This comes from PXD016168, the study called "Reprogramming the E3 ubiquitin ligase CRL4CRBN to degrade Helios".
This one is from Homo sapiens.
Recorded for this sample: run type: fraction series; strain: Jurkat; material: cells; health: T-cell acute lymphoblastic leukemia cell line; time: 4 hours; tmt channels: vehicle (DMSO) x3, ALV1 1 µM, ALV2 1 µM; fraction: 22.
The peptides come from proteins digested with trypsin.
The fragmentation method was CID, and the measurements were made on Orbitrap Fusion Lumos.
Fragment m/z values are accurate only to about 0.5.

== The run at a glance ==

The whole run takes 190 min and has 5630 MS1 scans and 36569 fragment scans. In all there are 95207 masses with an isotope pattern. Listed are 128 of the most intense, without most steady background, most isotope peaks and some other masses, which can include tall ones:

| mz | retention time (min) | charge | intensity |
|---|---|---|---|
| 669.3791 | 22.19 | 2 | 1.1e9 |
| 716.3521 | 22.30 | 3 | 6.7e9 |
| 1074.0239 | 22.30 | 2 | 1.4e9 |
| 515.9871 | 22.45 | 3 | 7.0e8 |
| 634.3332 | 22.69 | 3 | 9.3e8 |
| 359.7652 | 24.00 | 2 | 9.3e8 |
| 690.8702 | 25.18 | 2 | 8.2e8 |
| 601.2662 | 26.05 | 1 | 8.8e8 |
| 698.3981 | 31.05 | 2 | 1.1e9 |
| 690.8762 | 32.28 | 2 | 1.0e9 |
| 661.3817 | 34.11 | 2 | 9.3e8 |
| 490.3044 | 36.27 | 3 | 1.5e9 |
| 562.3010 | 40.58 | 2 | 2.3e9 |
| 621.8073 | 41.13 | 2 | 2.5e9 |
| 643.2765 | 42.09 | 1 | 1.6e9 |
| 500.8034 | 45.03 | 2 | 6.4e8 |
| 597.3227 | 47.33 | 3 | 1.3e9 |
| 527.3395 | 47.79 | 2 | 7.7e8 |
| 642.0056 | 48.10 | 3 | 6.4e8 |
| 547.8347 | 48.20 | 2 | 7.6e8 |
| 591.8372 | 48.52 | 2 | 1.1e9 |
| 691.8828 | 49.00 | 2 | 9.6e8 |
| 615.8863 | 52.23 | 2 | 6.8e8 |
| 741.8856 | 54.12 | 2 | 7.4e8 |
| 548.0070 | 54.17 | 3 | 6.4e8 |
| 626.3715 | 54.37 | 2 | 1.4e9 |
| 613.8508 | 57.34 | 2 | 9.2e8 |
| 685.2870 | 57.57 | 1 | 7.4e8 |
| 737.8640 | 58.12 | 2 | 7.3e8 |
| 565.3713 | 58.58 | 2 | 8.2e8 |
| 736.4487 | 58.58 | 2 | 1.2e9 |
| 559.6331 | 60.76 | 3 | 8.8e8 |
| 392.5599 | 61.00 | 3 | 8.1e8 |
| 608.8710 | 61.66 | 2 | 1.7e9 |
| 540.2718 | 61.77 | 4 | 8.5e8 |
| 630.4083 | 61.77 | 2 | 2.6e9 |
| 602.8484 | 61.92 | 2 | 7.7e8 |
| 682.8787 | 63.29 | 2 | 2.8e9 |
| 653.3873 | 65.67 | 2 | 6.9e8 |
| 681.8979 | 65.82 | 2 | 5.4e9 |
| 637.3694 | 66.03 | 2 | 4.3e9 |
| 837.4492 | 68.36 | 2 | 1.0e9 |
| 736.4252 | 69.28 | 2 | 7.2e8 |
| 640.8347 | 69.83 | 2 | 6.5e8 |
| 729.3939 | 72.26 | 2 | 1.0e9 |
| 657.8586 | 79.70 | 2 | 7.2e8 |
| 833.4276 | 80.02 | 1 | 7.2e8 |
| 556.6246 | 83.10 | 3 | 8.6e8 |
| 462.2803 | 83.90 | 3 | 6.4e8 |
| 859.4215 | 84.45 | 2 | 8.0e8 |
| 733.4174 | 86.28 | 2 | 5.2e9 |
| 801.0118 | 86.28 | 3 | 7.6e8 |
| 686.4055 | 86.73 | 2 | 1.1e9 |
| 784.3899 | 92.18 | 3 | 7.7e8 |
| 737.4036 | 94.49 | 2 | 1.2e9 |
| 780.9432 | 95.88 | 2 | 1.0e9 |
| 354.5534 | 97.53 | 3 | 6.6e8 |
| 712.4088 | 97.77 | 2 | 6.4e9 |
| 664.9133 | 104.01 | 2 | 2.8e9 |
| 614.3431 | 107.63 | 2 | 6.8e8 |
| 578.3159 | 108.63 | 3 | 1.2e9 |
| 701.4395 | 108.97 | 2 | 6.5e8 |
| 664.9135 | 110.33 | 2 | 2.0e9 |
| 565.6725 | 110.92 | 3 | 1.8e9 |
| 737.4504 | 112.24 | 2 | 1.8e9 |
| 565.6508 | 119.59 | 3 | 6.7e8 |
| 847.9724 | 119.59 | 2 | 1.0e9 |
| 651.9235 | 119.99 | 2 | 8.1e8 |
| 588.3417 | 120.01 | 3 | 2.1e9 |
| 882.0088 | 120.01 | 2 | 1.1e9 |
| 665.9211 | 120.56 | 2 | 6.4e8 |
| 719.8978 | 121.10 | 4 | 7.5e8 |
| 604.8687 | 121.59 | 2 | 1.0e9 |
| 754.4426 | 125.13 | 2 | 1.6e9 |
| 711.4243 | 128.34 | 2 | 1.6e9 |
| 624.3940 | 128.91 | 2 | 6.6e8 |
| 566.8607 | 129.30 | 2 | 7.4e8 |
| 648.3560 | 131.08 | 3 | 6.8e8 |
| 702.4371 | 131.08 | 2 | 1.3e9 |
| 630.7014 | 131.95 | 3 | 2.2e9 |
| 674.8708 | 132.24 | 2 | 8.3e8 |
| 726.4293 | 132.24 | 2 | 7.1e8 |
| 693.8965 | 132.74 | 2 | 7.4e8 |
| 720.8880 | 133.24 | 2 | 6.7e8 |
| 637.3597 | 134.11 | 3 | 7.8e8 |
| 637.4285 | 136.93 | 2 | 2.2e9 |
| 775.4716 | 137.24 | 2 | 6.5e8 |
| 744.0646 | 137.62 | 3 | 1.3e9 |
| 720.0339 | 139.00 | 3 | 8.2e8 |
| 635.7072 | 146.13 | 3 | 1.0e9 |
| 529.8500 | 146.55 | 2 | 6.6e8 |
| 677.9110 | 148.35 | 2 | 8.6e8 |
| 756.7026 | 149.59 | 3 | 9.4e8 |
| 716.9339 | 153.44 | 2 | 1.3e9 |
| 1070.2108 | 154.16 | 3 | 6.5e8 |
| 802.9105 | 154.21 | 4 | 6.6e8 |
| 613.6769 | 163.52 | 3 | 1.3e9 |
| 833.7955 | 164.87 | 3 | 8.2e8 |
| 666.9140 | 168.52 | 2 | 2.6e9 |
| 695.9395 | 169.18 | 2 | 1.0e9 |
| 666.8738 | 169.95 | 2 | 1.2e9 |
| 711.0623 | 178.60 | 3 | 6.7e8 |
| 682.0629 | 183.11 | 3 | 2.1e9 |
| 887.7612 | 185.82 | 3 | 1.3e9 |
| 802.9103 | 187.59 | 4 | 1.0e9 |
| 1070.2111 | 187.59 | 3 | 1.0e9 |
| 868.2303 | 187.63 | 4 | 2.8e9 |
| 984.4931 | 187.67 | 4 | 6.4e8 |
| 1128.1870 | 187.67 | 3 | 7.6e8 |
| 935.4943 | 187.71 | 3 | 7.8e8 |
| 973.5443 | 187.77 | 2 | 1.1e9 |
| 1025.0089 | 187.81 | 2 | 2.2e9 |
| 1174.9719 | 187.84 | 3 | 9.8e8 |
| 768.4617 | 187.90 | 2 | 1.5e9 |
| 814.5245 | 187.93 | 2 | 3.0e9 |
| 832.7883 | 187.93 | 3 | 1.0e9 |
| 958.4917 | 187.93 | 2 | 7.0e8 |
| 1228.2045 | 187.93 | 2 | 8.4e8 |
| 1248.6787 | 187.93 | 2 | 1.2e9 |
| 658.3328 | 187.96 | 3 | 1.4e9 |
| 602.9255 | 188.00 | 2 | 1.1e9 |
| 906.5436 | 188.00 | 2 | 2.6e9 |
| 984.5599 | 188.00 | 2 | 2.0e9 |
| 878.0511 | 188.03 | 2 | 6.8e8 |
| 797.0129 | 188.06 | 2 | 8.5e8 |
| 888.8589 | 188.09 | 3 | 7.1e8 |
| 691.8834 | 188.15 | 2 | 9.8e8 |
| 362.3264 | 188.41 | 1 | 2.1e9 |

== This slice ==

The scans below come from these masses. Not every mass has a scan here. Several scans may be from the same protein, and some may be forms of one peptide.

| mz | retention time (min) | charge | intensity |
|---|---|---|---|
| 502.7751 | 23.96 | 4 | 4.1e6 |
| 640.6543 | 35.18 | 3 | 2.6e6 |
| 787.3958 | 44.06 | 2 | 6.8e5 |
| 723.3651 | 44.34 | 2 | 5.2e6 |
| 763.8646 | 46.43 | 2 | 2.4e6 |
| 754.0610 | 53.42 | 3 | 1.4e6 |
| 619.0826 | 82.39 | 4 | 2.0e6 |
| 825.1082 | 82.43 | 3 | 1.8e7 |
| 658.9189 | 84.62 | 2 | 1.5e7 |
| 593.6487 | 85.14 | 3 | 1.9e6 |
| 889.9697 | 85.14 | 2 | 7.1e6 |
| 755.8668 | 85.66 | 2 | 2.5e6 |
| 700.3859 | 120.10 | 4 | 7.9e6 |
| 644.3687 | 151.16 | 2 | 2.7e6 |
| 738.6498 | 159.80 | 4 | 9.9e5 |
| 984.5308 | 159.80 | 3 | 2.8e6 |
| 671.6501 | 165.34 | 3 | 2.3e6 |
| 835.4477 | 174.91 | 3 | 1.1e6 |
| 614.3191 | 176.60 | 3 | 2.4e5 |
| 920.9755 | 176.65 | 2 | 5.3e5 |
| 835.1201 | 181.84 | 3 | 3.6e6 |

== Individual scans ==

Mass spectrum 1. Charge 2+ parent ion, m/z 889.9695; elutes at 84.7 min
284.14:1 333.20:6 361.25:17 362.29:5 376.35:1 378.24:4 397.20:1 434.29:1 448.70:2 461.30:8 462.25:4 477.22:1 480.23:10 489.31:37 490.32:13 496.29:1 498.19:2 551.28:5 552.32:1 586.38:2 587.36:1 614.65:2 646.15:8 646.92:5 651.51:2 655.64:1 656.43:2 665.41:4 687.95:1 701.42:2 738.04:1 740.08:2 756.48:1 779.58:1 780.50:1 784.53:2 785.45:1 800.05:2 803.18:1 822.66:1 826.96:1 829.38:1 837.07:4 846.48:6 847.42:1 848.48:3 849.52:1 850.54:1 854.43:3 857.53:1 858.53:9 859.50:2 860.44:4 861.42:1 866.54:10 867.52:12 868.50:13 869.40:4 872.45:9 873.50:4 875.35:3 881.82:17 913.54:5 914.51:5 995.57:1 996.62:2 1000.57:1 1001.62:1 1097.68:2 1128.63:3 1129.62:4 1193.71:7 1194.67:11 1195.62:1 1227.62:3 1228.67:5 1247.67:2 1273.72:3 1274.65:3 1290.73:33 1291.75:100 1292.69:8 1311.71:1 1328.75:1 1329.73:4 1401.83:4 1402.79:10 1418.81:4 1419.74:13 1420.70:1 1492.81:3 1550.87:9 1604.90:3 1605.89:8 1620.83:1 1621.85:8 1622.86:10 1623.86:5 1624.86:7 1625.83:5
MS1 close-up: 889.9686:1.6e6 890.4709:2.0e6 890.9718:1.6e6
Labelled peaks:
y(5): 651.51
y(7) +SQ: 866.54
y(10) +PTE: 1193.71
y(11) +P: 1290.73
y(11)^2: 646.15
y(12) +Q: 1418.81
b(1) +(tmt)-M: 361.25
b(2) +Q: 489.31
b(3) +P: 586.38
b(5) +PT: 784.53
b(6) +E: 913.54
b(7) +S: 1000.57
b(8) +Q: 1128.63
b(9) +V: 1227.62
b(10) +T: 1328.75
b(12) +YL: 1604.90
y(7)-18: 848.48
y(11)-17: 1273.72
y(12)-17: 1401.83
b(4)-18: 665.41
a(1): 333.20
a(2): 461.30
p-17^2: 881.82
b(1) M+1: 362.29
b(2) M+1: 490.32
b(5) M+1: 785.45
Candidate peptides: {"(tmt)-MQPPTESQVTYLR": "99%"}
From: Probable ATP-dependent RNA helicase DHX37 (DHX37, Q8IY37)

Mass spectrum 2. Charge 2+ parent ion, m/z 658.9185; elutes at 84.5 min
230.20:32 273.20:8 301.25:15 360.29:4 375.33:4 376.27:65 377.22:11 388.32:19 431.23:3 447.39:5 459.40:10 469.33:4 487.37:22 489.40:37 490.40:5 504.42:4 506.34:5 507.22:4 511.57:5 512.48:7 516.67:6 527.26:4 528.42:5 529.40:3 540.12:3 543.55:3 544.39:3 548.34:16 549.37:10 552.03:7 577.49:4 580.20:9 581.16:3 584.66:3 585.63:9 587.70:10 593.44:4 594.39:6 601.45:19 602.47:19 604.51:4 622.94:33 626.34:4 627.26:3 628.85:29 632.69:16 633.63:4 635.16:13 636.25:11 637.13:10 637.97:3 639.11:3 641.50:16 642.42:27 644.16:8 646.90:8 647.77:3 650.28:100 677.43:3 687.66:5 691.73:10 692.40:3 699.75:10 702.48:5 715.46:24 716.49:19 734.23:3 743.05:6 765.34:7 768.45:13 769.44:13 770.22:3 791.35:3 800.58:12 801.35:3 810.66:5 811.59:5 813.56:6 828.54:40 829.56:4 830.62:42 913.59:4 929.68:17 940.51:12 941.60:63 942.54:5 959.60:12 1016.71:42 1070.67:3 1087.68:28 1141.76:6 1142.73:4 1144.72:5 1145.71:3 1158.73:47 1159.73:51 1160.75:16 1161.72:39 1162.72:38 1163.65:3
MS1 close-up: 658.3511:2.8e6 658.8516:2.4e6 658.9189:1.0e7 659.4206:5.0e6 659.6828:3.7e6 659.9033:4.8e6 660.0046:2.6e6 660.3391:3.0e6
Labelled peaks:
y(1) +K(tmt): 376.27
y(2) +L: 489.40
y(3) +L: 602.47
y(5) +NN: 830.62
y(6) +V: 929.68
y(7) +S: 1016.71
b(1) +(tmt)-A: 301.25
b(2) +S: 388.32
b(3) +V: 487.37
b(4) +N: 601.45
b(5) +N: 715.46
b(6) +L: 828.54
b(7) +L: 941.60
y(5)-17: 813.56
b(3)-18: 469.33
b(6)-17: 811.59
a(1): 273.20
a(2): 360.29
a(3): 459.40
a(6): 800.58
a(7): 913.59
p-18^2: 650.28
y(1) M+1: 377.22
y(2) M+1: 490.40
b(6) M+1: 829.56
b(7) M+1: 942.54
Candidate peptides: {"(tmt)-ASVNNLLK(tmt)": "99%"}
From: Spectrin alpha chain, non-erythrocytic 1 (SPTAN1, Q13813) (or a close relative)

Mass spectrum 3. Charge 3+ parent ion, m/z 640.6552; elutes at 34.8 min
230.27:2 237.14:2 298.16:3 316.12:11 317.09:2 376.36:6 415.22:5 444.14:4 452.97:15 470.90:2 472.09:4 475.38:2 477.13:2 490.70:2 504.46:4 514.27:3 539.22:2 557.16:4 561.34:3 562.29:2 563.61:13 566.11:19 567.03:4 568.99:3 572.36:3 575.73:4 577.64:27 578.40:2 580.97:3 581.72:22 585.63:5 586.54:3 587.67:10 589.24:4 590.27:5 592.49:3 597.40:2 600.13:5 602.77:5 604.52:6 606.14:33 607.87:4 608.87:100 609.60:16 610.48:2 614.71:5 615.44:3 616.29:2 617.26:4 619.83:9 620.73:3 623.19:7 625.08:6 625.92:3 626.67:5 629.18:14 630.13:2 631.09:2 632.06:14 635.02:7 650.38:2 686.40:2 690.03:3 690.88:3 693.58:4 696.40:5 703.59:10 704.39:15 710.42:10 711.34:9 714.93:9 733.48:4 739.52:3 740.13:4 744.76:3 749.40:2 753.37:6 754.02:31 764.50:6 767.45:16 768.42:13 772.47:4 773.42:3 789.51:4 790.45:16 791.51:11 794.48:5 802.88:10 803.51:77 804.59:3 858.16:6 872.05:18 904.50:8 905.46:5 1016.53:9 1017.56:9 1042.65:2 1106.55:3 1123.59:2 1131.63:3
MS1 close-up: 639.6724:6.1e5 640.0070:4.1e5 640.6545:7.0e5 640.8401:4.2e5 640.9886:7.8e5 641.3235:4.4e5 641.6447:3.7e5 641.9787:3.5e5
Labelled peaks:
y(2) +HC(cam): 316.12
y(3) +V: 415.22
y(4) +V: 514.27
y(6) +PV: 710.42
y(7) +G: 767.45
y(8) +H: 904.50
y(8)^2: 452.97
y(10)^2 +PE: 566.11
y(11)^2 +S: 608.87
b(4): 590.27
b(6) +LS: 790.45
b(8) +PE: 1016.53
b(9)^2 +H: 577.64
b(10)^2 +G: 606.14
b(14)^2: 802.88
b(15)^3 +H: 581.72
y(7)-18: 749.40
b(4)-18: 572.36
y(8) M+1: 905.46
Candidate peptides: {"(tmt)-ESGSLSPEHGPVVVHC(cam)": "99%"}
From: Tyrosine-protein phosphatase non-receptor type 1 (PTPN1, P18031)

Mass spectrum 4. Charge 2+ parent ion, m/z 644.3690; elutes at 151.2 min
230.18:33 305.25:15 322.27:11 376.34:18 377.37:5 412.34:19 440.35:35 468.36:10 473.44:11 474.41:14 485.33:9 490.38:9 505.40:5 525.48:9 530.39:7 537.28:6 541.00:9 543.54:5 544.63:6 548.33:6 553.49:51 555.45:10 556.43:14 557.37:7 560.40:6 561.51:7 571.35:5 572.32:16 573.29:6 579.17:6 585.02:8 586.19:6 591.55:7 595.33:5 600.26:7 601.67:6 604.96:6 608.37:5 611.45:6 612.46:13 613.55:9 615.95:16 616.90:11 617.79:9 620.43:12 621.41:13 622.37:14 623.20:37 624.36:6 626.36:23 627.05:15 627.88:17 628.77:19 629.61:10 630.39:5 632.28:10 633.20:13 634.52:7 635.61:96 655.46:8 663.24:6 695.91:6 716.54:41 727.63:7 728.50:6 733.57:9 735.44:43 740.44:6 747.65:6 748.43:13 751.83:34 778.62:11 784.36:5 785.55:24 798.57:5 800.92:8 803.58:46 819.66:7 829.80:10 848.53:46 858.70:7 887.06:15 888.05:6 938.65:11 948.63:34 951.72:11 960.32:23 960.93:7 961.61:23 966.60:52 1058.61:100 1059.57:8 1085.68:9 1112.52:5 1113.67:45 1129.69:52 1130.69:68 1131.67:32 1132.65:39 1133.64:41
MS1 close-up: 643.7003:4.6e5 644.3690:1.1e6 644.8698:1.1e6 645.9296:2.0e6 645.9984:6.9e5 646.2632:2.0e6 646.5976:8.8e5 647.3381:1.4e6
Labelled peaks:
y(2) +FR: 322.27
y(3) +Y: 485.33
y(4) +S: 572.32
y(5) +Y: 735.44
y(6) +L: 848.53
y(7) +I: 961.61
b(2) +(tmt)-PI: 440.35
b(3) +L: 553.49
b(4) +Y: 716.54
b(5) +S: 803.58
b(6) +Y: 966.60
b(7) +F: 1113.67
y(2)-17: 305.25
b(5)-18: 785.55
b(6)-18: 948.63
a(2): 412.34
a(3): 525.48
a(6): 938.65
a(7): 1085.68
p-18^2: 635.61
y(4) M+1: 573.29
Candidate peptides: {"(tmt)-PILYSYFR": "99%"}
From: Maleylacetoacetate isomerase (GSTZ1, O43708)

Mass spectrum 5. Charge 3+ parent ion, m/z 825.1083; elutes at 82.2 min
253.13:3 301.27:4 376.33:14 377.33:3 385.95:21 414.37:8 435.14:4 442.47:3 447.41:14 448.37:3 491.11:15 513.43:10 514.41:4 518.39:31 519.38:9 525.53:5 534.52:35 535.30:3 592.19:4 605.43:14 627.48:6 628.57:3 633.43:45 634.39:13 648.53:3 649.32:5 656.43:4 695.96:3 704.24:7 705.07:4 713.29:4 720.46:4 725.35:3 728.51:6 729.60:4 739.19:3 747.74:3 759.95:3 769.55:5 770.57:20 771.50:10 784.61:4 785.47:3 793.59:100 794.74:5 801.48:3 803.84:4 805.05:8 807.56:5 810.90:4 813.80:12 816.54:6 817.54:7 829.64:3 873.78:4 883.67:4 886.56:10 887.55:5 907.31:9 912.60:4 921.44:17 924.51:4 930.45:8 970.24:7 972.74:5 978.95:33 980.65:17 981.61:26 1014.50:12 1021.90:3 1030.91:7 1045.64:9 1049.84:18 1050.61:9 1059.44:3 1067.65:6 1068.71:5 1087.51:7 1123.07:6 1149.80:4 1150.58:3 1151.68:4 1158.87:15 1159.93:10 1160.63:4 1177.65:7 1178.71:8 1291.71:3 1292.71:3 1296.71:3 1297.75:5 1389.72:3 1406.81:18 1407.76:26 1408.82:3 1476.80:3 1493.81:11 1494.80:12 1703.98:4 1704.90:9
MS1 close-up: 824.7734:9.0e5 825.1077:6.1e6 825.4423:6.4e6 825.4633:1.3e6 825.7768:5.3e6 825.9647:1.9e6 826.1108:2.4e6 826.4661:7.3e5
Labelled peaks:
y(1) +K(tmt): 376.33
y(2) +A: 447.41
y(3) +A: 518.39
y(4) +D: 633.43
y(5) +H: 770.57
y(5)^2: 385.95
y(6) +L: 883.67
y(7) +P: 980.65
y(7)^2: 491.11
y(8) +S: 1067.65
y(8)^2: 534.52
y(10) +ND: 1296.71
b(1) +(tmt)-A: 301.27
b(2) +L: 414.37
b(3) +V: 513.43
b(4) +N: 627.48
b(5) +T: 728.51
b(6) +T: 829.64
b(7) +G: 886.56
b(9) +YQ: 1177.65
b(10) +N: 1291.71
b(11) +D: 1406.81
b(12) +S: 1493.81
b(14) +PL: 1703.98
b(15)^2 +H: 921.44
b(16)^2 +D: 978.95
b(17)^2 +A: 1014.50
b(18)^2 +A: 1049.84
y(11)-17: 1407.76
b(11)-17: 1389.72
b(12)-17: 1476.80
y(1) M+1: 377.33
y(2) M+1: 448.37
b(3) M+1: 514.41
y(3) M+1: 519.38
b(4) M+1: 628.57
y(4) M+1: 634.39
y(5) M+1: 771.50
b(7) M+1: 887.55
y(8) M+1: 1068.71
b(10) M+1: 1292.71
y(11)-17 M+1: 1408.82
Candidate peptides: {"(tmt)-ALVNTTGYQNDSPLHDAAK(tmt)": "99%"}
From: BRCA1-associated RING domain protein 1 (BARD1, Q99728)

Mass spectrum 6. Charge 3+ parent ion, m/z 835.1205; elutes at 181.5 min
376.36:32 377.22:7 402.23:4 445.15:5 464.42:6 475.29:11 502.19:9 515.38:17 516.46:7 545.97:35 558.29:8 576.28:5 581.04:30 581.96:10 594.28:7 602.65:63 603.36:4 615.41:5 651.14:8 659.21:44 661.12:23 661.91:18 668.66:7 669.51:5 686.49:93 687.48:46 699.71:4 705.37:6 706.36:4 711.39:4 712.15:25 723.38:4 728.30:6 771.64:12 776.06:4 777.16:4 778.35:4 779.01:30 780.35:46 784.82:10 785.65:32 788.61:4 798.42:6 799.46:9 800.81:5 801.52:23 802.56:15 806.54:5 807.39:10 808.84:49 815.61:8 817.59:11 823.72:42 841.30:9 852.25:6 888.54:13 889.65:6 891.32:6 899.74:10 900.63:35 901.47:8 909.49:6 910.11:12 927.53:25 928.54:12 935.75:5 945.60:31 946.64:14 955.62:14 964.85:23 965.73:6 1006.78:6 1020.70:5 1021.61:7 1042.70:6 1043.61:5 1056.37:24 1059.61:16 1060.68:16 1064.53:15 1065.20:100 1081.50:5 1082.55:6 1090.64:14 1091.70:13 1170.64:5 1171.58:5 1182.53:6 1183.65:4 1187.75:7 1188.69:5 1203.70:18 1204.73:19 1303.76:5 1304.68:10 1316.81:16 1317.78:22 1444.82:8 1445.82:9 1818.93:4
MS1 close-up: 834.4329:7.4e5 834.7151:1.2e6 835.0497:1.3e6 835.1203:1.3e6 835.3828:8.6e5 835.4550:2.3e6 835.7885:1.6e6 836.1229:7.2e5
Labelled peaks:
y(1) +K(tmt): 376.36
y(2) +V: 475.29
y(4) +PN: 686.49
y(5) +D: 801.52
y(6) +S: 888.54
y(7) +G: 945.60
y(8) +N: 1059.61
y(9) +Q: 1187.75
y(10)^2 +L: 651.14
b(2) +(tmt)-GD: 402.23
b(3) +I: 515.38
b(6) +PSV: 798.42
b(7) +E: 927.53
b(8) +Y: 1090.64
b(8)^2: 545.97
b(9) +L: 1203.70
b(9)^2: 602.65
b(10) +L: 1316.81
b(10)^2: 659.21
b(11) +Q: 1444.82
b(12)^2 +N: 780.35
b(13)^2 +G: 808.84
b(18)^2: 1064.53
y(9)-17: 1170.64
b(13)-18^2: 799.46
b(15)-18^2: 900.63
y(1) M+1: 377.22
b(3) M+1: 516.46
y(4) M+1: 687.48
y(5) M+1: 802.56
y(6) M+1: 889.65
y(9) M+1: 1188.69
Candidate peptides: {"(tmt)-GDIPSVEYLLQNGSDPNVK(tmt)": "99%"}
From: BRCA1-associated RING domain protein 1 (BARD1, Q99728)

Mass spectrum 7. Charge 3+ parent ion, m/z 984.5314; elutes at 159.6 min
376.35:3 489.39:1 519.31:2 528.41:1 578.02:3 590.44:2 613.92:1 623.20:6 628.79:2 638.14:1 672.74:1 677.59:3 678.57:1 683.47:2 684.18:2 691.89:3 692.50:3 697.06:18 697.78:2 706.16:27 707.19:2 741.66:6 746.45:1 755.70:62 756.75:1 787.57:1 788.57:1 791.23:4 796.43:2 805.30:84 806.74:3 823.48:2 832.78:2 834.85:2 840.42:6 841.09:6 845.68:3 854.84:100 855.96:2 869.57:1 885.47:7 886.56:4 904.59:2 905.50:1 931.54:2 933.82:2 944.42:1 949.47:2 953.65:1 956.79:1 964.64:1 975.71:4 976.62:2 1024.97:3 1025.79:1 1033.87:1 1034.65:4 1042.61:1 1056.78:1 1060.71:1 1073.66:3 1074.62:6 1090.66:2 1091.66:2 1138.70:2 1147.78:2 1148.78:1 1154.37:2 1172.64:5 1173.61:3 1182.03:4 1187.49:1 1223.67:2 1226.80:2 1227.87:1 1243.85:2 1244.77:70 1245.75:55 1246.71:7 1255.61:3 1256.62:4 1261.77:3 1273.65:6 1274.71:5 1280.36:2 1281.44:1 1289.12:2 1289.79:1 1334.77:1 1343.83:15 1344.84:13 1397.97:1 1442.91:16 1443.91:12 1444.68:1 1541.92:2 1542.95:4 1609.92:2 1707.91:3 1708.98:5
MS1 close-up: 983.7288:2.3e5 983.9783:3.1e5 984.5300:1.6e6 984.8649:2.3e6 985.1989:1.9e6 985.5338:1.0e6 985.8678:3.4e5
Labelled peaks:
y(1) +K(tmt): 376.35
y(4) +STL: 677.59
y(7) +AVQ: 975.71
y(9) +GD: 1147.78
y(10) +P: 1244.77
y(11) +V: 1343.83
y(12) +V: 1442.91
y(19)^2: 1091.66
b(5): 885.47
b(8) +STV: 1172.64
b(9) +T: 1273.65
b(10)^2 +H: 706.16
b(11)^2 +V: 755.70
b(12)^2 +V: 805.30
b(13) +V: 1707.91
b(13)^2: 854.84
b(9)-18: 1255.61
b(10)-18^2: 697.06
b(13)-18^2: 845.68
y(4) M+1: 678.57
y(7) M+1: 976.62
y(9) M+1: 1148.78
b(8) M+1: 1173.61
y(10) M+1: 1245.75
b(9) M+1: 1274.71
y(11) M+1: 1344.84
y(12) M+1: 1443.91
Candidate peptides: {"(tmt)-YTEFDSTVTHVVVPGDAVQSTLK(tmt)": "99%"}
From: BRCA1-associated RING domain protein 1 (BARD1, Q99728)

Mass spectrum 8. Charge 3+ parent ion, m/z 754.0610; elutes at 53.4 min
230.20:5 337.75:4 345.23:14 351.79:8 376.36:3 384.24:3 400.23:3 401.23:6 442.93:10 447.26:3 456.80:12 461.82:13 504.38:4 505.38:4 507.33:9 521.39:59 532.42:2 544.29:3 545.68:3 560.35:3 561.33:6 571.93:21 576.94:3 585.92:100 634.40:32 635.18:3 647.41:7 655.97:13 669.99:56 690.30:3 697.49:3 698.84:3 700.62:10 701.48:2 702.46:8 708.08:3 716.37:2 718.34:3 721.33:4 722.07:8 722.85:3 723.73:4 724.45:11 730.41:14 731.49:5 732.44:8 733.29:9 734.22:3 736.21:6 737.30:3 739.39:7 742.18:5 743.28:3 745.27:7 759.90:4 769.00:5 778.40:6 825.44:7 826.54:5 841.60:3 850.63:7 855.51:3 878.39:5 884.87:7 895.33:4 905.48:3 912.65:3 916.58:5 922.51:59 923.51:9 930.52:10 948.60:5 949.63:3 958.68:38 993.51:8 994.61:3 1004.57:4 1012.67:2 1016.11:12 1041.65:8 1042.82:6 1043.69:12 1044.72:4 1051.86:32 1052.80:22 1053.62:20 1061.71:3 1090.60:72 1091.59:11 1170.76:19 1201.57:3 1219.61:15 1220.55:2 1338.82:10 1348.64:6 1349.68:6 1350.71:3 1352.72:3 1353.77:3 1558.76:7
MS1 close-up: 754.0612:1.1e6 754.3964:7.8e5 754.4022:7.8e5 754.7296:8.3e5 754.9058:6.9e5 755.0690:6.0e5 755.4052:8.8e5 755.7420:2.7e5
Labelled peaks:
y(3) +PER: 401.23
y(4) +C(cam): 561.33
y(5) +Y: 724.45
y(6) +T: 825.44
y(7) +P: 922.51
y(7)^2: 461.82
y(8) +A: 993.51
y(9) +P: 1090.60
y(10) +E: 1219.61
y(11) +E: 1348.64
y(13) +PL: 1558.76
y(14)^2 +K(tmt): 958.68
b(1) +(tmt)-D: 345.23
b(2) +K(tmt): 702.46
b(2)^2: 351.79
b(4) +PL: 912.65
b(4)^2: 456.80
b(5) +E: 1041.65
b(5)^2: 521.39
b(6) +E: 1170.76
b(6)^2: 585.92
b(7)^2 +P: 634.40
b(8) +A: 1338.82
b(8)^2: 669.99
b(10)^2 +PT: 769.00
b(11)^2 +Y: 850.63
b(12)^2 +C(cam): 930.52
b(14)^2 +PE: 1043.69
y(3)-17: 384.24
y(4)-17: 544.29
y(7)-17: 905.48
y(10)-18: 1201.57
y(6) M+1: 826.54
y(7) M+1: 923.51
y(8) M+1: 994.61
b(5) M+1: 1042.82
y(9) M+1: 1091.59
y(10) M+1: 1220.55
y(11) M+1: 1349.68
Candidate peptides: {"(tmt)-DK(tmt)PLEEPAPTYC(cam)PER": "99%"}
From: Probable ATP-dependent RNA helicase DHX37 (DHX37, Q8IY37)

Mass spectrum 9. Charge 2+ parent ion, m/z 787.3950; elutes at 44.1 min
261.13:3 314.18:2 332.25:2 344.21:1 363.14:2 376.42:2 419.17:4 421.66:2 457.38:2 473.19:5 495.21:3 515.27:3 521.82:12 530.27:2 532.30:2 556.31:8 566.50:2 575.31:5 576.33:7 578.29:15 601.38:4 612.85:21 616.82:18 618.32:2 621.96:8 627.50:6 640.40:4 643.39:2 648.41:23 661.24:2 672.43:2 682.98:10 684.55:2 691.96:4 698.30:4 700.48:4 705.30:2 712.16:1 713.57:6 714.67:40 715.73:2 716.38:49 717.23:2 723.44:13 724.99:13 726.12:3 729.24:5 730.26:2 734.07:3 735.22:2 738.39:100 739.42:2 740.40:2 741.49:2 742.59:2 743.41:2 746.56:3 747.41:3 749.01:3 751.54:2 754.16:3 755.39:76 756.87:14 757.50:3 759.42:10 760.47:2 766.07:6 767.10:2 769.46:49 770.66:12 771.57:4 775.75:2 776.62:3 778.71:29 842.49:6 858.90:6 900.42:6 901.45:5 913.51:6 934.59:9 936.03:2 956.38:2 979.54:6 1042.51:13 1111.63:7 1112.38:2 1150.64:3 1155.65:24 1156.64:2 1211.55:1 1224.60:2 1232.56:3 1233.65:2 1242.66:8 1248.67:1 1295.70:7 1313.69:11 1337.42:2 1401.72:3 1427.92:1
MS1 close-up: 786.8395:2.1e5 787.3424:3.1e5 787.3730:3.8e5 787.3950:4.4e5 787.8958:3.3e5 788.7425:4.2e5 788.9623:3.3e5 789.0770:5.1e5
Labelled peaks:
y(2) +NQ: 261.13
y(3) +A: 332.25
y(4) +S: 419.17
y(5) +L: 532.30
y(6) +E: 661.24
b(2) +(tmt)-HQ: 495.21
b(4) +AF: 713.57
b(5) +E: 842.49
b(6) +A: 913.51
b(7) +E: 1042.51
b(7)^2: 521.82
b(8) +L: 1155.65
b(8)^2: 578.29
b(9) +S: 1242.66
b(10) +A: 1313.69
b(11)^2 +N: 714.67
y(3)-18: 314.18
y(5)-17: 515.27
b(9)-18: 1224.60
b(9)-18^2: 612.85
b(10)-18: 1295.70
b(10)-18^2: 648.41
p-18^2: 778.71
b(8) M+1: 1156.64
Candidate peptides: {"(tmt)-HQAFEAELSANQ": "99%"}
From: Spectrin alpha chain, non-erythrocytic 1 (SPTAN1, Q13813)

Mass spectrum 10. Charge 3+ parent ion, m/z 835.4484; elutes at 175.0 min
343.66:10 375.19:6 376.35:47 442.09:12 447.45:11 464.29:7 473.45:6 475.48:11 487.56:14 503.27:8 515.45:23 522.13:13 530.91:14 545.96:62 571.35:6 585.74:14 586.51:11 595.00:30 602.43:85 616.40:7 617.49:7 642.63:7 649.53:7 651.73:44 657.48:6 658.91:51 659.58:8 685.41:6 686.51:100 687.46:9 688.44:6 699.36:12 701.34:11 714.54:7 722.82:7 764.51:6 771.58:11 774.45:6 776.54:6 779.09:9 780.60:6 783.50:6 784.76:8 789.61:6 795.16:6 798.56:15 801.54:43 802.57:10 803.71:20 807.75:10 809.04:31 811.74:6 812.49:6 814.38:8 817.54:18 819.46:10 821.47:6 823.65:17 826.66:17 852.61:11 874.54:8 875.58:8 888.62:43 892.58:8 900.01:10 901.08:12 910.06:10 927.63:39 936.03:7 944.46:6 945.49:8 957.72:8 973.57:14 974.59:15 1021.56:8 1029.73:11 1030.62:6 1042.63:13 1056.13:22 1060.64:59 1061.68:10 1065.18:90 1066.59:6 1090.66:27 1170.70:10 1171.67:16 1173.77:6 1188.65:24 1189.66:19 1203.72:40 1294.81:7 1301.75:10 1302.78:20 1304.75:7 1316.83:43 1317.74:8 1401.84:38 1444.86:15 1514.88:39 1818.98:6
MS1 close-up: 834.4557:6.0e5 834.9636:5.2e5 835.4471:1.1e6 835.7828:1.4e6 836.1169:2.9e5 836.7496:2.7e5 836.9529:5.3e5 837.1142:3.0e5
Relative to scan 6, this peptide measures about 0.98 Da heavier. The peaks in common include that scan's b(11), b(13)^2, y(1), y(2), y(4), y(5), y(6) and y(7).
Labelled peaks:
y(1) +K(tmt): 376.35
y(2) +V: 475.48
y(4) +PN: 686.51
y(5) +D: 801.54
y(6) +S: 888.62
y(7) +G: 945.49
y(7)^2: 473.45
y(8) +N(deam): 1060.64
y(8)^2: 530.91
y(9) +Q: 1188.65
y(9)^2: 595.00
y(10) +L: 1301.75
y(10)^2: 651.73
y(12)^2 +YL: 789.61
b(3) +(tmt)-GDI: 515.45
b(6) +PSV: 798.56
b(7) +E: 927.63
b(8) +Y: 1090.66
b(8)^2: 545.96
b(9) +L: 1203.72
b(9)^2: 602.43
b(10) +L: 1316.83
b(10)^2: 658.91
b(11) +Q: 1444.86
b(13)^2 +N(deam)G: 809.04
b(14)^2 +S: 852.61
b(15) +D: 1818.98
b(15)^2: 910.06
b(18)^2 +PNV: 1065.18
y(5)-18: 783.50
y(8)-18: 1042.63
y(9)-18: 1170.70
y(9)-17: 1171.67
b(12)-18^2: 771.58
b(15)-18^2: 901.08
b(18)-18^2: 1056.13
y(4) M+1: 687.46
y(5) M+1: 802.57
y(8) M+1: 1061.68
y(9) M+1: 1189.66
b(10) M+1: 1317.74
Candidate peptides: {"(tmt)-GDIPSVEYLLQN(deam)GSDPNVK(tmt)": "98%"}
From: BRCA1-associated RING domain protein 1 (BARD1, Q99728)

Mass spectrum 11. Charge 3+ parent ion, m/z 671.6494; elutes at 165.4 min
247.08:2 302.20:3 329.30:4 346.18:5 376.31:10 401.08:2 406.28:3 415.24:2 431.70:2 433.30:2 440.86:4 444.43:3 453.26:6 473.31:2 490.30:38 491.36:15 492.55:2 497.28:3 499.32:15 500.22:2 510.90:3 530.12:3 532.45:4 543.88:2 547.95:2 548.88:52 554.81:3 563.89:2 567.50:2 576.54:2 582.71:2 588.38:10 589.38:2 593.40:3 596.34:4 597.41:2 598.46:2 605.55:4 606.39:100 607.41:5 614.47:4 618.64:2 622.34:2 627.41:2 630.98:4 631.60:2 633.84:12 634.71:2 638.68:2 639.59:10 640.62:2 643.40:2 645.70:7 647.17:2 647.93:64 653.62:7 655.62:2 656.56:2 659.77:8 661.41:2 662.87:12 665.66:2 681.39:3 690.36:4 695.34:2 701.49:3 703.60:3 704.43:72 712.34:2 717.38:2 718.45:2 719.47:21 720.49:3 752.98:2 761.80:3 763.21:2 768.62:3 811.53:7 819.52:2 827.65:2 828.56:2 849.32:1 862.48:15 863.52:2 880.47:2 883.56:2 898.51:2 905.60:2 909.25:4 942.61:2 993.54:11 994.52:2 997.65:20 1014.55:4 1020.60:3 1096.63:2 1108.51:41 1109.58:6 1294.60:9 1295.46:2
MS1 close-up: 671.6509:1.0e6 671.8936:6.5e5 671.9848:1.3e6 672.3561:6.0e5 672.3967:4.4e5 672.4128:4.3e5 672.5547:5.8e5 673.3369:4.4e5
Labelled peaks:
y(1) +K(tmt): 376.31
y(2) +D: 491.36
y(3) +N(deam): 606.39
y(4) +I: 719.47
y(5) +W: 905.60
y(6) +D: 1020.60
y(6)^2: 510.90
b(5): 862.48
b(6) +M: 993.54
b(6)^2: 497.28
b(7) +D: 1108.51
b(7)^2: 554.81
b(8) +W: 1294.60
b(8)^2: 647.93
b(9)^2 +I: 704.43
y(3)-18: 588.38
y(4)-18: 701.49
y(2) M+1: 492.55
y(3)-18 M+1: 589.38
y(3) M+1: 607.41
y(4) M+1: 720.49
b(5) M+1: 863.52
b(6) M+1: 994.52
b(7) M+1: 1109.58
b(8) M+1: 1295.46
Candidate peptides: {"(tmt)-EC(cam)EDVMDWIN(deam)DK(tmt)": "99%"}
From: Spectrin alpha chain, non-erythrocytic 1 (SPTAN1, Q13813)

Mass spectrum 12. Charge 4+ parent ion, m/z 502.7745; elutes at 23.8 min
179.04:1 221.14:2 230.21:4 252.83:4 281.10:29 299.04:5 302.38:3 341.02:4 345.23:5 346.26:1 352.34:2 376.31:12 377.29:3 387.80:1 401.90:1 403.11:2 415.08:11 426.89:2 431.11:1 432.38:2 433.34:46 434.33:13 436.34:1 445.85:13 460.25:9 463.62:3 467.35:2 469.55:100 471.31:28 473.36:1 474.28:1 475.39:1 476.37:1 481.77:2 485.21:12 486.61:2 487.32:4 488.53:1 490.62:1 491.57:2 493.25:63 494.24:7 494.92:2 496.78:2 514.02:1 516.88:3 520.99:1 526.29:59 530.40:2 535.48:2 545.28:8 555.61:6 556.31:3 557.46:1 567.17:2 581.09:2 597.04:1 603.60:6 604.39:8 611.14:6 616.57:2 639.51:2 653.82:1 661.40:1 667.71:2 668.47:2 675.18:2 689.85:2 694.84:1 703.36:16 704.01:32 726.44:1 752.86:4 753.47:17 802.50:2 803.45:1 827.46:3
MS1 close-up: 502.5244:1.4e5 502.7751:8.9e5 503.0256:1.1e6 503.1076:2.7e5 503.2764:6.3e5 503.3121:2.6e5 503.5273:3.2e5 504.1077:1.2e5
Labelled peaks:
y(1) +K(tmt): 376.31
y(2) +G: 433.34
y(3)^2 +A: 252.83
y(4)^2 +V: 302.38
y(10)^2: 535.48
y(13)^3 +FVH: 485.21
b(1) +(tmt)-D: 345.23
b(3) +PN: 556.31
b(10)^2: 639.51
b(11)^3 +G: 445.85
b(12)^3 +A: 469.55
b(13)^2 +V: 752.86
y(3)-17: 487.32
b(14)^3 or y(10)-18^2: 526.29
b(4) or b(12)^2: 703.36
y(1) M+1: 377.29
y(2) M+1: 434.33
b(3) M+1: 557.46
Candidate peptides: {"(tmt)-DPNFVHSGHGGAVAGK(tmt)": "99%"}
From: INO80 complex subunit C (INO80C, Q6PI98)

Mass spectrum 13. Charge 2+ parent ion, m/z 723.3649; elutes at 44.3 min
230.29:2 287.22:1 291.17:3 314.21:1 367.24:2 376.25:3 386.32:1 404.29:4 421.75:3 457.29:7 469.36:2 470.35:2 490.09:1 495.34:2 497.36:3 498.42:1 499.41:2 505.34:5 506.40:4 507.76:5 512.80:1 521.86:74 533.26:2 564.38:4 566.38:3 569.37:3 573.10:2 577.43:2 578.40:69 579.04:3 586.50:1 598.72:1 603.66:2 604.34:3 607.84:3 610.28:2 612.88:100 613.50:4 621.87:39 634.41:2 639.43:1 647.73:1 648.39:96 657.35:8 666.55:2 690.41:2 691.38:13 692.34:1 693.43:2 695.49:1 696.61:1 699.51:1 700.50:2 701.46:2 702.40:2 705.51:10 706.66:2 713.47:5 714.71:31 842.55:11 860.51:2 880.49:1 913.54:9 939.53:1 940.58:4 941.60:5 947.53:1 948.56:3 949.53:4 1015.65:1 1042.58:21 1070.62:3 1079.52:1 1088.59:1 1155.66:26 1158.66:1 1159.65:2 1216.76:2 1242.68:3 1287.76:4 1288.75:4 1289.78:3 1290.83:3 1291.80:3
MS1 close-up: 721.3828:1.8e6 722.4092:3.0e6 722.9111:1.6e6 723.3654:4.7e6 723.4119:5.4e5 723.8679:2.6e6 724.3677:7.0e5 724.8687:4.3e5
Relative to scan 9, this peptide measures about 128.06 Da lighter. Recurring here: that scan's b(4), b(5), b(6), b(7), b(7)^2, b(8), b(8)^2 and b(9). Shifted by that mass: scan 9's y(4) to 291.17 (y(3) here), y(5) to 404.29 (y(4) here), y(6) to 533.26 (y(5) here).
Labelled peaks:
y(3) +SAN: 291.17
y(4) +L: 404.29
y(5) +E: 533.26
y(6) +A: 604.34
b(2) +(tmt)-HQ: 495.34
b(3) +A: 566.38
b(4) +F: 713.47
b(5) +E: 842.55
b(6) +A: 913.54
b(7) +E: 1042.58
b(7)^2: 521.86
b(8) +L: 1155.66
b(8)^2: 578.40
b(9) +S: 1242.68
b(9)^2: 621.87
b(9)-18^2: 612.88
b(10)-18^2: 648.39
p-18^2: 714.71
Candidate peptides: {"(tmt)-HQAFEAELSAN": "99%"}
From: Spectrin alpha chain, non-erythrocytic 1 (SPTAN1, Q13813)

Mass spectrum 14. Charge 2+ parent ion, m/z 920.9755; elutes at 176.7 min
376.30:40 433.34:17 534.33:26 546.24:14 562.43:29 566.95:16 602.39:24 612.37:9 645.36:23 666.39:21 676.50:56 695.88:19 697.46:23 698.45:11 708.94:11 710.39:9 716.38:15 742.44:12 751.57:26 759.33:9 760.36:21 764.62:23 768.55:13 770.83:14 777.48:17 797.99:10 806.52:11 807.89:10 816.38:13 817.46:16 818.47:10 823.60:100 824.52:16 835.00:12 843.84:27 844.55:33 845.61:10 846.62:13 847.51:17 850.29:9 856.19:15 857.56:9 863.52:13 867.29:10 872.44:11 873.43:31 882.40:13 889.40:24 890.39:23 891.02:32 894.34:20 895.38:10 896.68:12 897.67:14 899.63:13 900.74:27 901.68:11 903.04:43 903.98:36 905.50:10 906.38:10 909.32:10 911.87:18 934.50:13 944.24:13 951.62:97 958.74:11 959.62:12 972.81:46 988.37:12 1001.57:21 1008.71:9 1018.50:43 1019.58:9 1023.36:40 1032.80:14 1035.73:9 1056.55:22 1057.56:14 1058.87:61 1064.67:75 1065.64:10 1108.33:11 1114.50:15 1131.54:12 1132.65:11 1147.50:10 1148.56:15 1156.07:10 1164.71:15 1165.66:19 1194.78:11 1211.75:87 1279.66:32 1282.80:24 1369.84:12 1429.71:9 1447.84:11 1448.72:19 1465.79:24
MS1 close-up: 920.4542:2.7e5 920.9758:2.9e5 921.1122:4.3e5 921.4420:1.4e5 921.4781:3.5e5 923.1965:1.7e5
Labelled peaks:
y(1) +K(tmt): 376.30
y(2) +W: 562.43
y(3) +N: 676.50
y(4) +F: 823.60
y(5) +Q: 951.62
y(6) +L: 1064.67
y(7) +F: 1211.75
y(8) +A: 1282.80
y(9) +S: 1369.84
y(10)^2 +N: 742.44
b(7): 777.48
b(9) +LQ: 1018.50
b(10) +F: 1165.66
b(11) +N: 1279.66
b(12) +W: 1465.79
y(4)-17: 806.52
b(6)-18: 612.37
b(7)-17: 760.36
b(8)-17: 873.43
b(9)-17: 1001.57
b(10)-17: 1148.56
b(12)-17: 1448.72
y(4) M+1: 824.52
b(9) M+1: 1019.58
y(6) M+1: 1065.64
Candidate peptides: {"LDENSAFLQFNWK(tmt)": "99%"}
From: Spectrin alpha chain, non-erythrocytic 1 (SPTAN1, Q13813)

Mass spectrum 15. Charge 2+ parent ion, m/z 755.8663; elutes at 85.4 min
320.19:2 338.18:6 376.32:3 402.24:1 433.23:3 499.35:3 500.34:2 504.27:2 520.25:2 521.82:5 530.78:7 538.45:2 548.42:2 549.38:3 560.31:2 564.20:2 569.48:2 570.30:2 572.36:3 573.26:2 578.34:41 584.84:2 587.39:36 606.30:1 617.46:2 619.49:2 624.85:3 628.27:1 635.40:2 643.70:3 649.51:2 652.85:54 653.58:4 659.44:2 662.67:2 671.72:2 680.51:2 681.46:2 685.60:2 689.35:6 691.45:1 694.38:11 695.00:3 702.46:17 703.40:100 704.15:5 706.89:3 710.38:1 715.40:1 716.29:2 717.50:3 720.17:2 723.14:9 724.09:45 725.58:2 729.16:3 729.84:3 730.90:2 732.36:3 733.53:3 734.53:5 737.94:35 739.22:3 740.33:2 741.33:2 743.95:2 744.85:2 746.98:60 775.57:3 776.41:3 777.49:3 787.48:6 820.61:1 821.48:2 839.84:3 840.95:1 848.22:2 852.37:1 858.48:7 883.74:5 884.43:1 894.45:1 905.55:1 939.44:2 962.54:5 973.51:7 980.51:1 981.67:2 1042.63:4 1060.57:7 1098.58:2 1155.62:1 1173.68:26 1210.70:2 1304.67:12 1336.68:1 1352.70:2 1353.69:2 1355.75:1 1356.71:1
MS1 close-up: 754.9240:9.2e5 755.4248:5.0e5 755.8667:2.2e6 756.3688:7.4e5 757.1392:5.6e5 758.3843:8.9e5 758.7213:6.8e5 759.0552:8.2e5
Labelled peaks:
y(3) +MTS: 338.18
y(9): 939.44
b(3) +(tmt)-DLN: 572.36
b(5) +SQ: 787.48
b(6) +A: 858.48
b(7) +D: 973.51
b(8) +S: 1060.57
b(9) +L: 1173.68
b(10) +M: 1304.67
y(3)-18: 320.19
y(4)-18: 433.23
y(5)-18: 520.25
b(8)-18: 1042.63
p-18^2: 746.98
Candidate peptides: {"(tmt)-DLNSQADSLMTS": "99%"}
From: Spectrin alpha chain, non-erythrocytic 1 (SPTAN1, Q13813)

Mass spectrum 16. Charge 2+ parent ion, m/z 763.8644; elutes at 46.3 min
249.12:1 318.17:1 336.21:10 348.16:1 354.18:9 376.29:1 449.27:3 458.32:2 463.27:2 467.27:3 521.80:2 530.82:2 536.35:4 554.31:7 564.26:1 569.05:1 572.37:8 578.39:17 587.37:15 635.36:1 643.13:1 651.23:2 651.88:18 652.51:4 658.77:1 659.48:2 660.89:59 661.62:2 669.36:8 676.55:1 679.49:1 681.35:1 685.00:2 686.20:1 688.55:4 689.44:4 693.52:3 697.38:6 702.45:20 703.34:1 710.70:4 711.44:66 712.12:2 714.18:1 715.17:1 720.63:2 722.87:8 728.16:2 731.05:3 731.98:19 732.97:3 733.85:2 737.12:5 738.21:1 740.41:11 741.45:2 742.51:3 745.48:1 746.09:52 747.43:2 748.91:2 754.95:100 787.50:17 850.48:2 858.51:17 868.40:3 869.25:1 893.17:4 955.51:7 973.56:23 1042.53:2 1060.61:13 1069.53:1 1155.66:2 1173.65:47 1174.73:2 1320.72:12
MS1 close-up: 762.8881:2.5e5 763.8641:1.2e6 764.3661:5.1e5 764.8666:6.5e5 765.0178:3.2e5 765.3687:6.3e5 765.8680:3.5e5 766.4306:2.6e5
Compared with scan 15, the neutral mass is about 16.00 Da heavier. Recurring here: scan 15's b(3), b(5), b(6), b(7), b(8) and b(9). Shifted by that mass: scan 15's b(10) to 1320.72, y(3) to 354.18.
Labelled peaks:
y(3) +M(ox)TS: 354.18
y(4) +L: 467.27
y(6) +DS: 669.36
y(7) +A: 740.41
y(8) +Q: 868.40
b(2) +(tmt)-DL: 458.32
b(3) +N: 572.37
b(4) +S: 659.48
b(5) +Q: 787.50
b(6) +A: 858.51
b(7) +D: 973.56
b(8) +S: 1060.61
b(9) +L: 1173.65
b(10) +M(ox): 1320.72
y(3)-18: 336.21
y(4)-18: 449.27
y(5)-18: 536.35
b(9)-18: 1155.66
p-18^2: 754.95
y(7) M+1: 741.45
y(8) M+1: 869.25
b(9) M+1: 1174.73
Candidate peptides: {"(tmt)-DLNSQADSLM(ox)TS": "99%"}
From: Spectrin alpha chain, non-erythrocytic 1 (SPTAN1, Q13813)

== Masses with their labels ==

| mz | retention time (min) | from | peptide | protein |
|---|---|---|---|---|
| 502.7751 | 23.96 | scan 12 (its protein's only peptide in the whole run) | (tmt)-DPNFVHSGHGGAVAGK(tmt) | INO80C (rests on one peptide) |
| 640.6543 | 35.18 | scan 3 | (tmt)-ESGSLSPEHGPVVVHC(cam) | PTPN1 |
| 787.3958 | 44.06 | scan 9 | (tmt)-HQAFEAELSANQ | SPTAN1 |
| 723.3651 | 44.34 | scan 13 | (tmt)-HQAFEAELSAN | SPTAN1 |
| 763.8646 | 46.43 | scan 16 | (tmt)-DLNSQADSLM(ox)TS | SPTAN1 |
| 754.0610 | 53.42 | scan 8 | (tmt)-DK(tmt)PLEEPAPTYC(cam)PER | DHX37 |
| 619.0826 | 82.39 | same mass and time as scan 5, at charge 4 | (tmt)-ALVNTTGYQNDSPLHDAAK(tmt) | BARD1 |
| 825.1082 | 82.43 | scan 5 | (tmt)-ALVNTTGYQNDSPLHDAAK(tmt) | BARD1 |
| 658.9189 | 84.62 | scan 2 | (tmt)-ASVNNLLK(tmt) | SPTAN1 (or a close relative) |
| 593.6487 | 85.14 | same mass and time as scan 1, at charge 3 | (tmt)-MQPPTESQVTYLR | DHX37 |
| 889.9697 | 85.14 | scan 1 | (tmt)-MQPPTESQVTYLR | DHX37 |
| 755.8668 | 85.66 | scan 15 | (tmt)-DLNSQADSLMTS | SPTAN1 |
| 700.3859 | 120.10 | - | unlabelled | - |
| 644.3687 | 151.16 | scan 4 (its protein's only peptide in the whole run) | (tmt)-PILYSYFR | GSTZ1 (rests on one peptide) |
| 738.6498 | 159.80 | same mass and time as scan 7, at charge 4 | (tmt)-YTEFDSTVTHVVVPGDAVQSTLK(tmt) | BARD1 |
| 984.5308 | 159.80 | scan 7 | (tmt)-YTEFDSTVTHVVVPGDAVQSTLK(tmt) | BARD1 |
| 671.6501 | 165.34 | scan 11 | (tmt)-EC(cam)EDVMDWIN(deam)DK(tmt) | SPTAN1 |
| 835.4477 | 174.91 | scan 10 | (tmt)-GDIPSVEYLLQN(deam)GSDPNVK(tmt) | BARD1 |
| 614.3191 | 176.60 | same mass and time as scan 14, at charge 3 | LDENSAFLQFNWK(tmt) | SPTAN1 |
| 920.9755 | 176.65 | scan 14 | LDENSAFLQFNWK(tmt) | SPTAN1 |
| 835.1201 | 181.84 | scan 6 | (tmt)-GDIPSVEYLLQNGSDPNVK(tmt) | BARD1 |

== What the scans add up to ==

- Scans 1 and 8: 2 peptides of Probable ATP-dependent RNA helicase DHX37 (DHX37, Q8IY37). These scans cover residues 914-926 and 1015-1029 of its 1157 residues.
- Scans 2, 9, 11, 13, 14, 15 and 16: 6 peptides of Spectrin alpha chain, non-erythrocytic 1 (SPTAN1, Q13813). These scans cover residues 157-168, 614-625, 1691-1698, 1716-1727 and 1972-1984 of its 2472 residues. 1 of the peptides could also come from a close relative.
- Scans 5, 6, 7 and 10: 3 peptides of BRCA1-associated RING domain protein 1 (BARD1, Q99728). These scans cover residues 439-457, 485-503 and 597-619 of its 777 residues.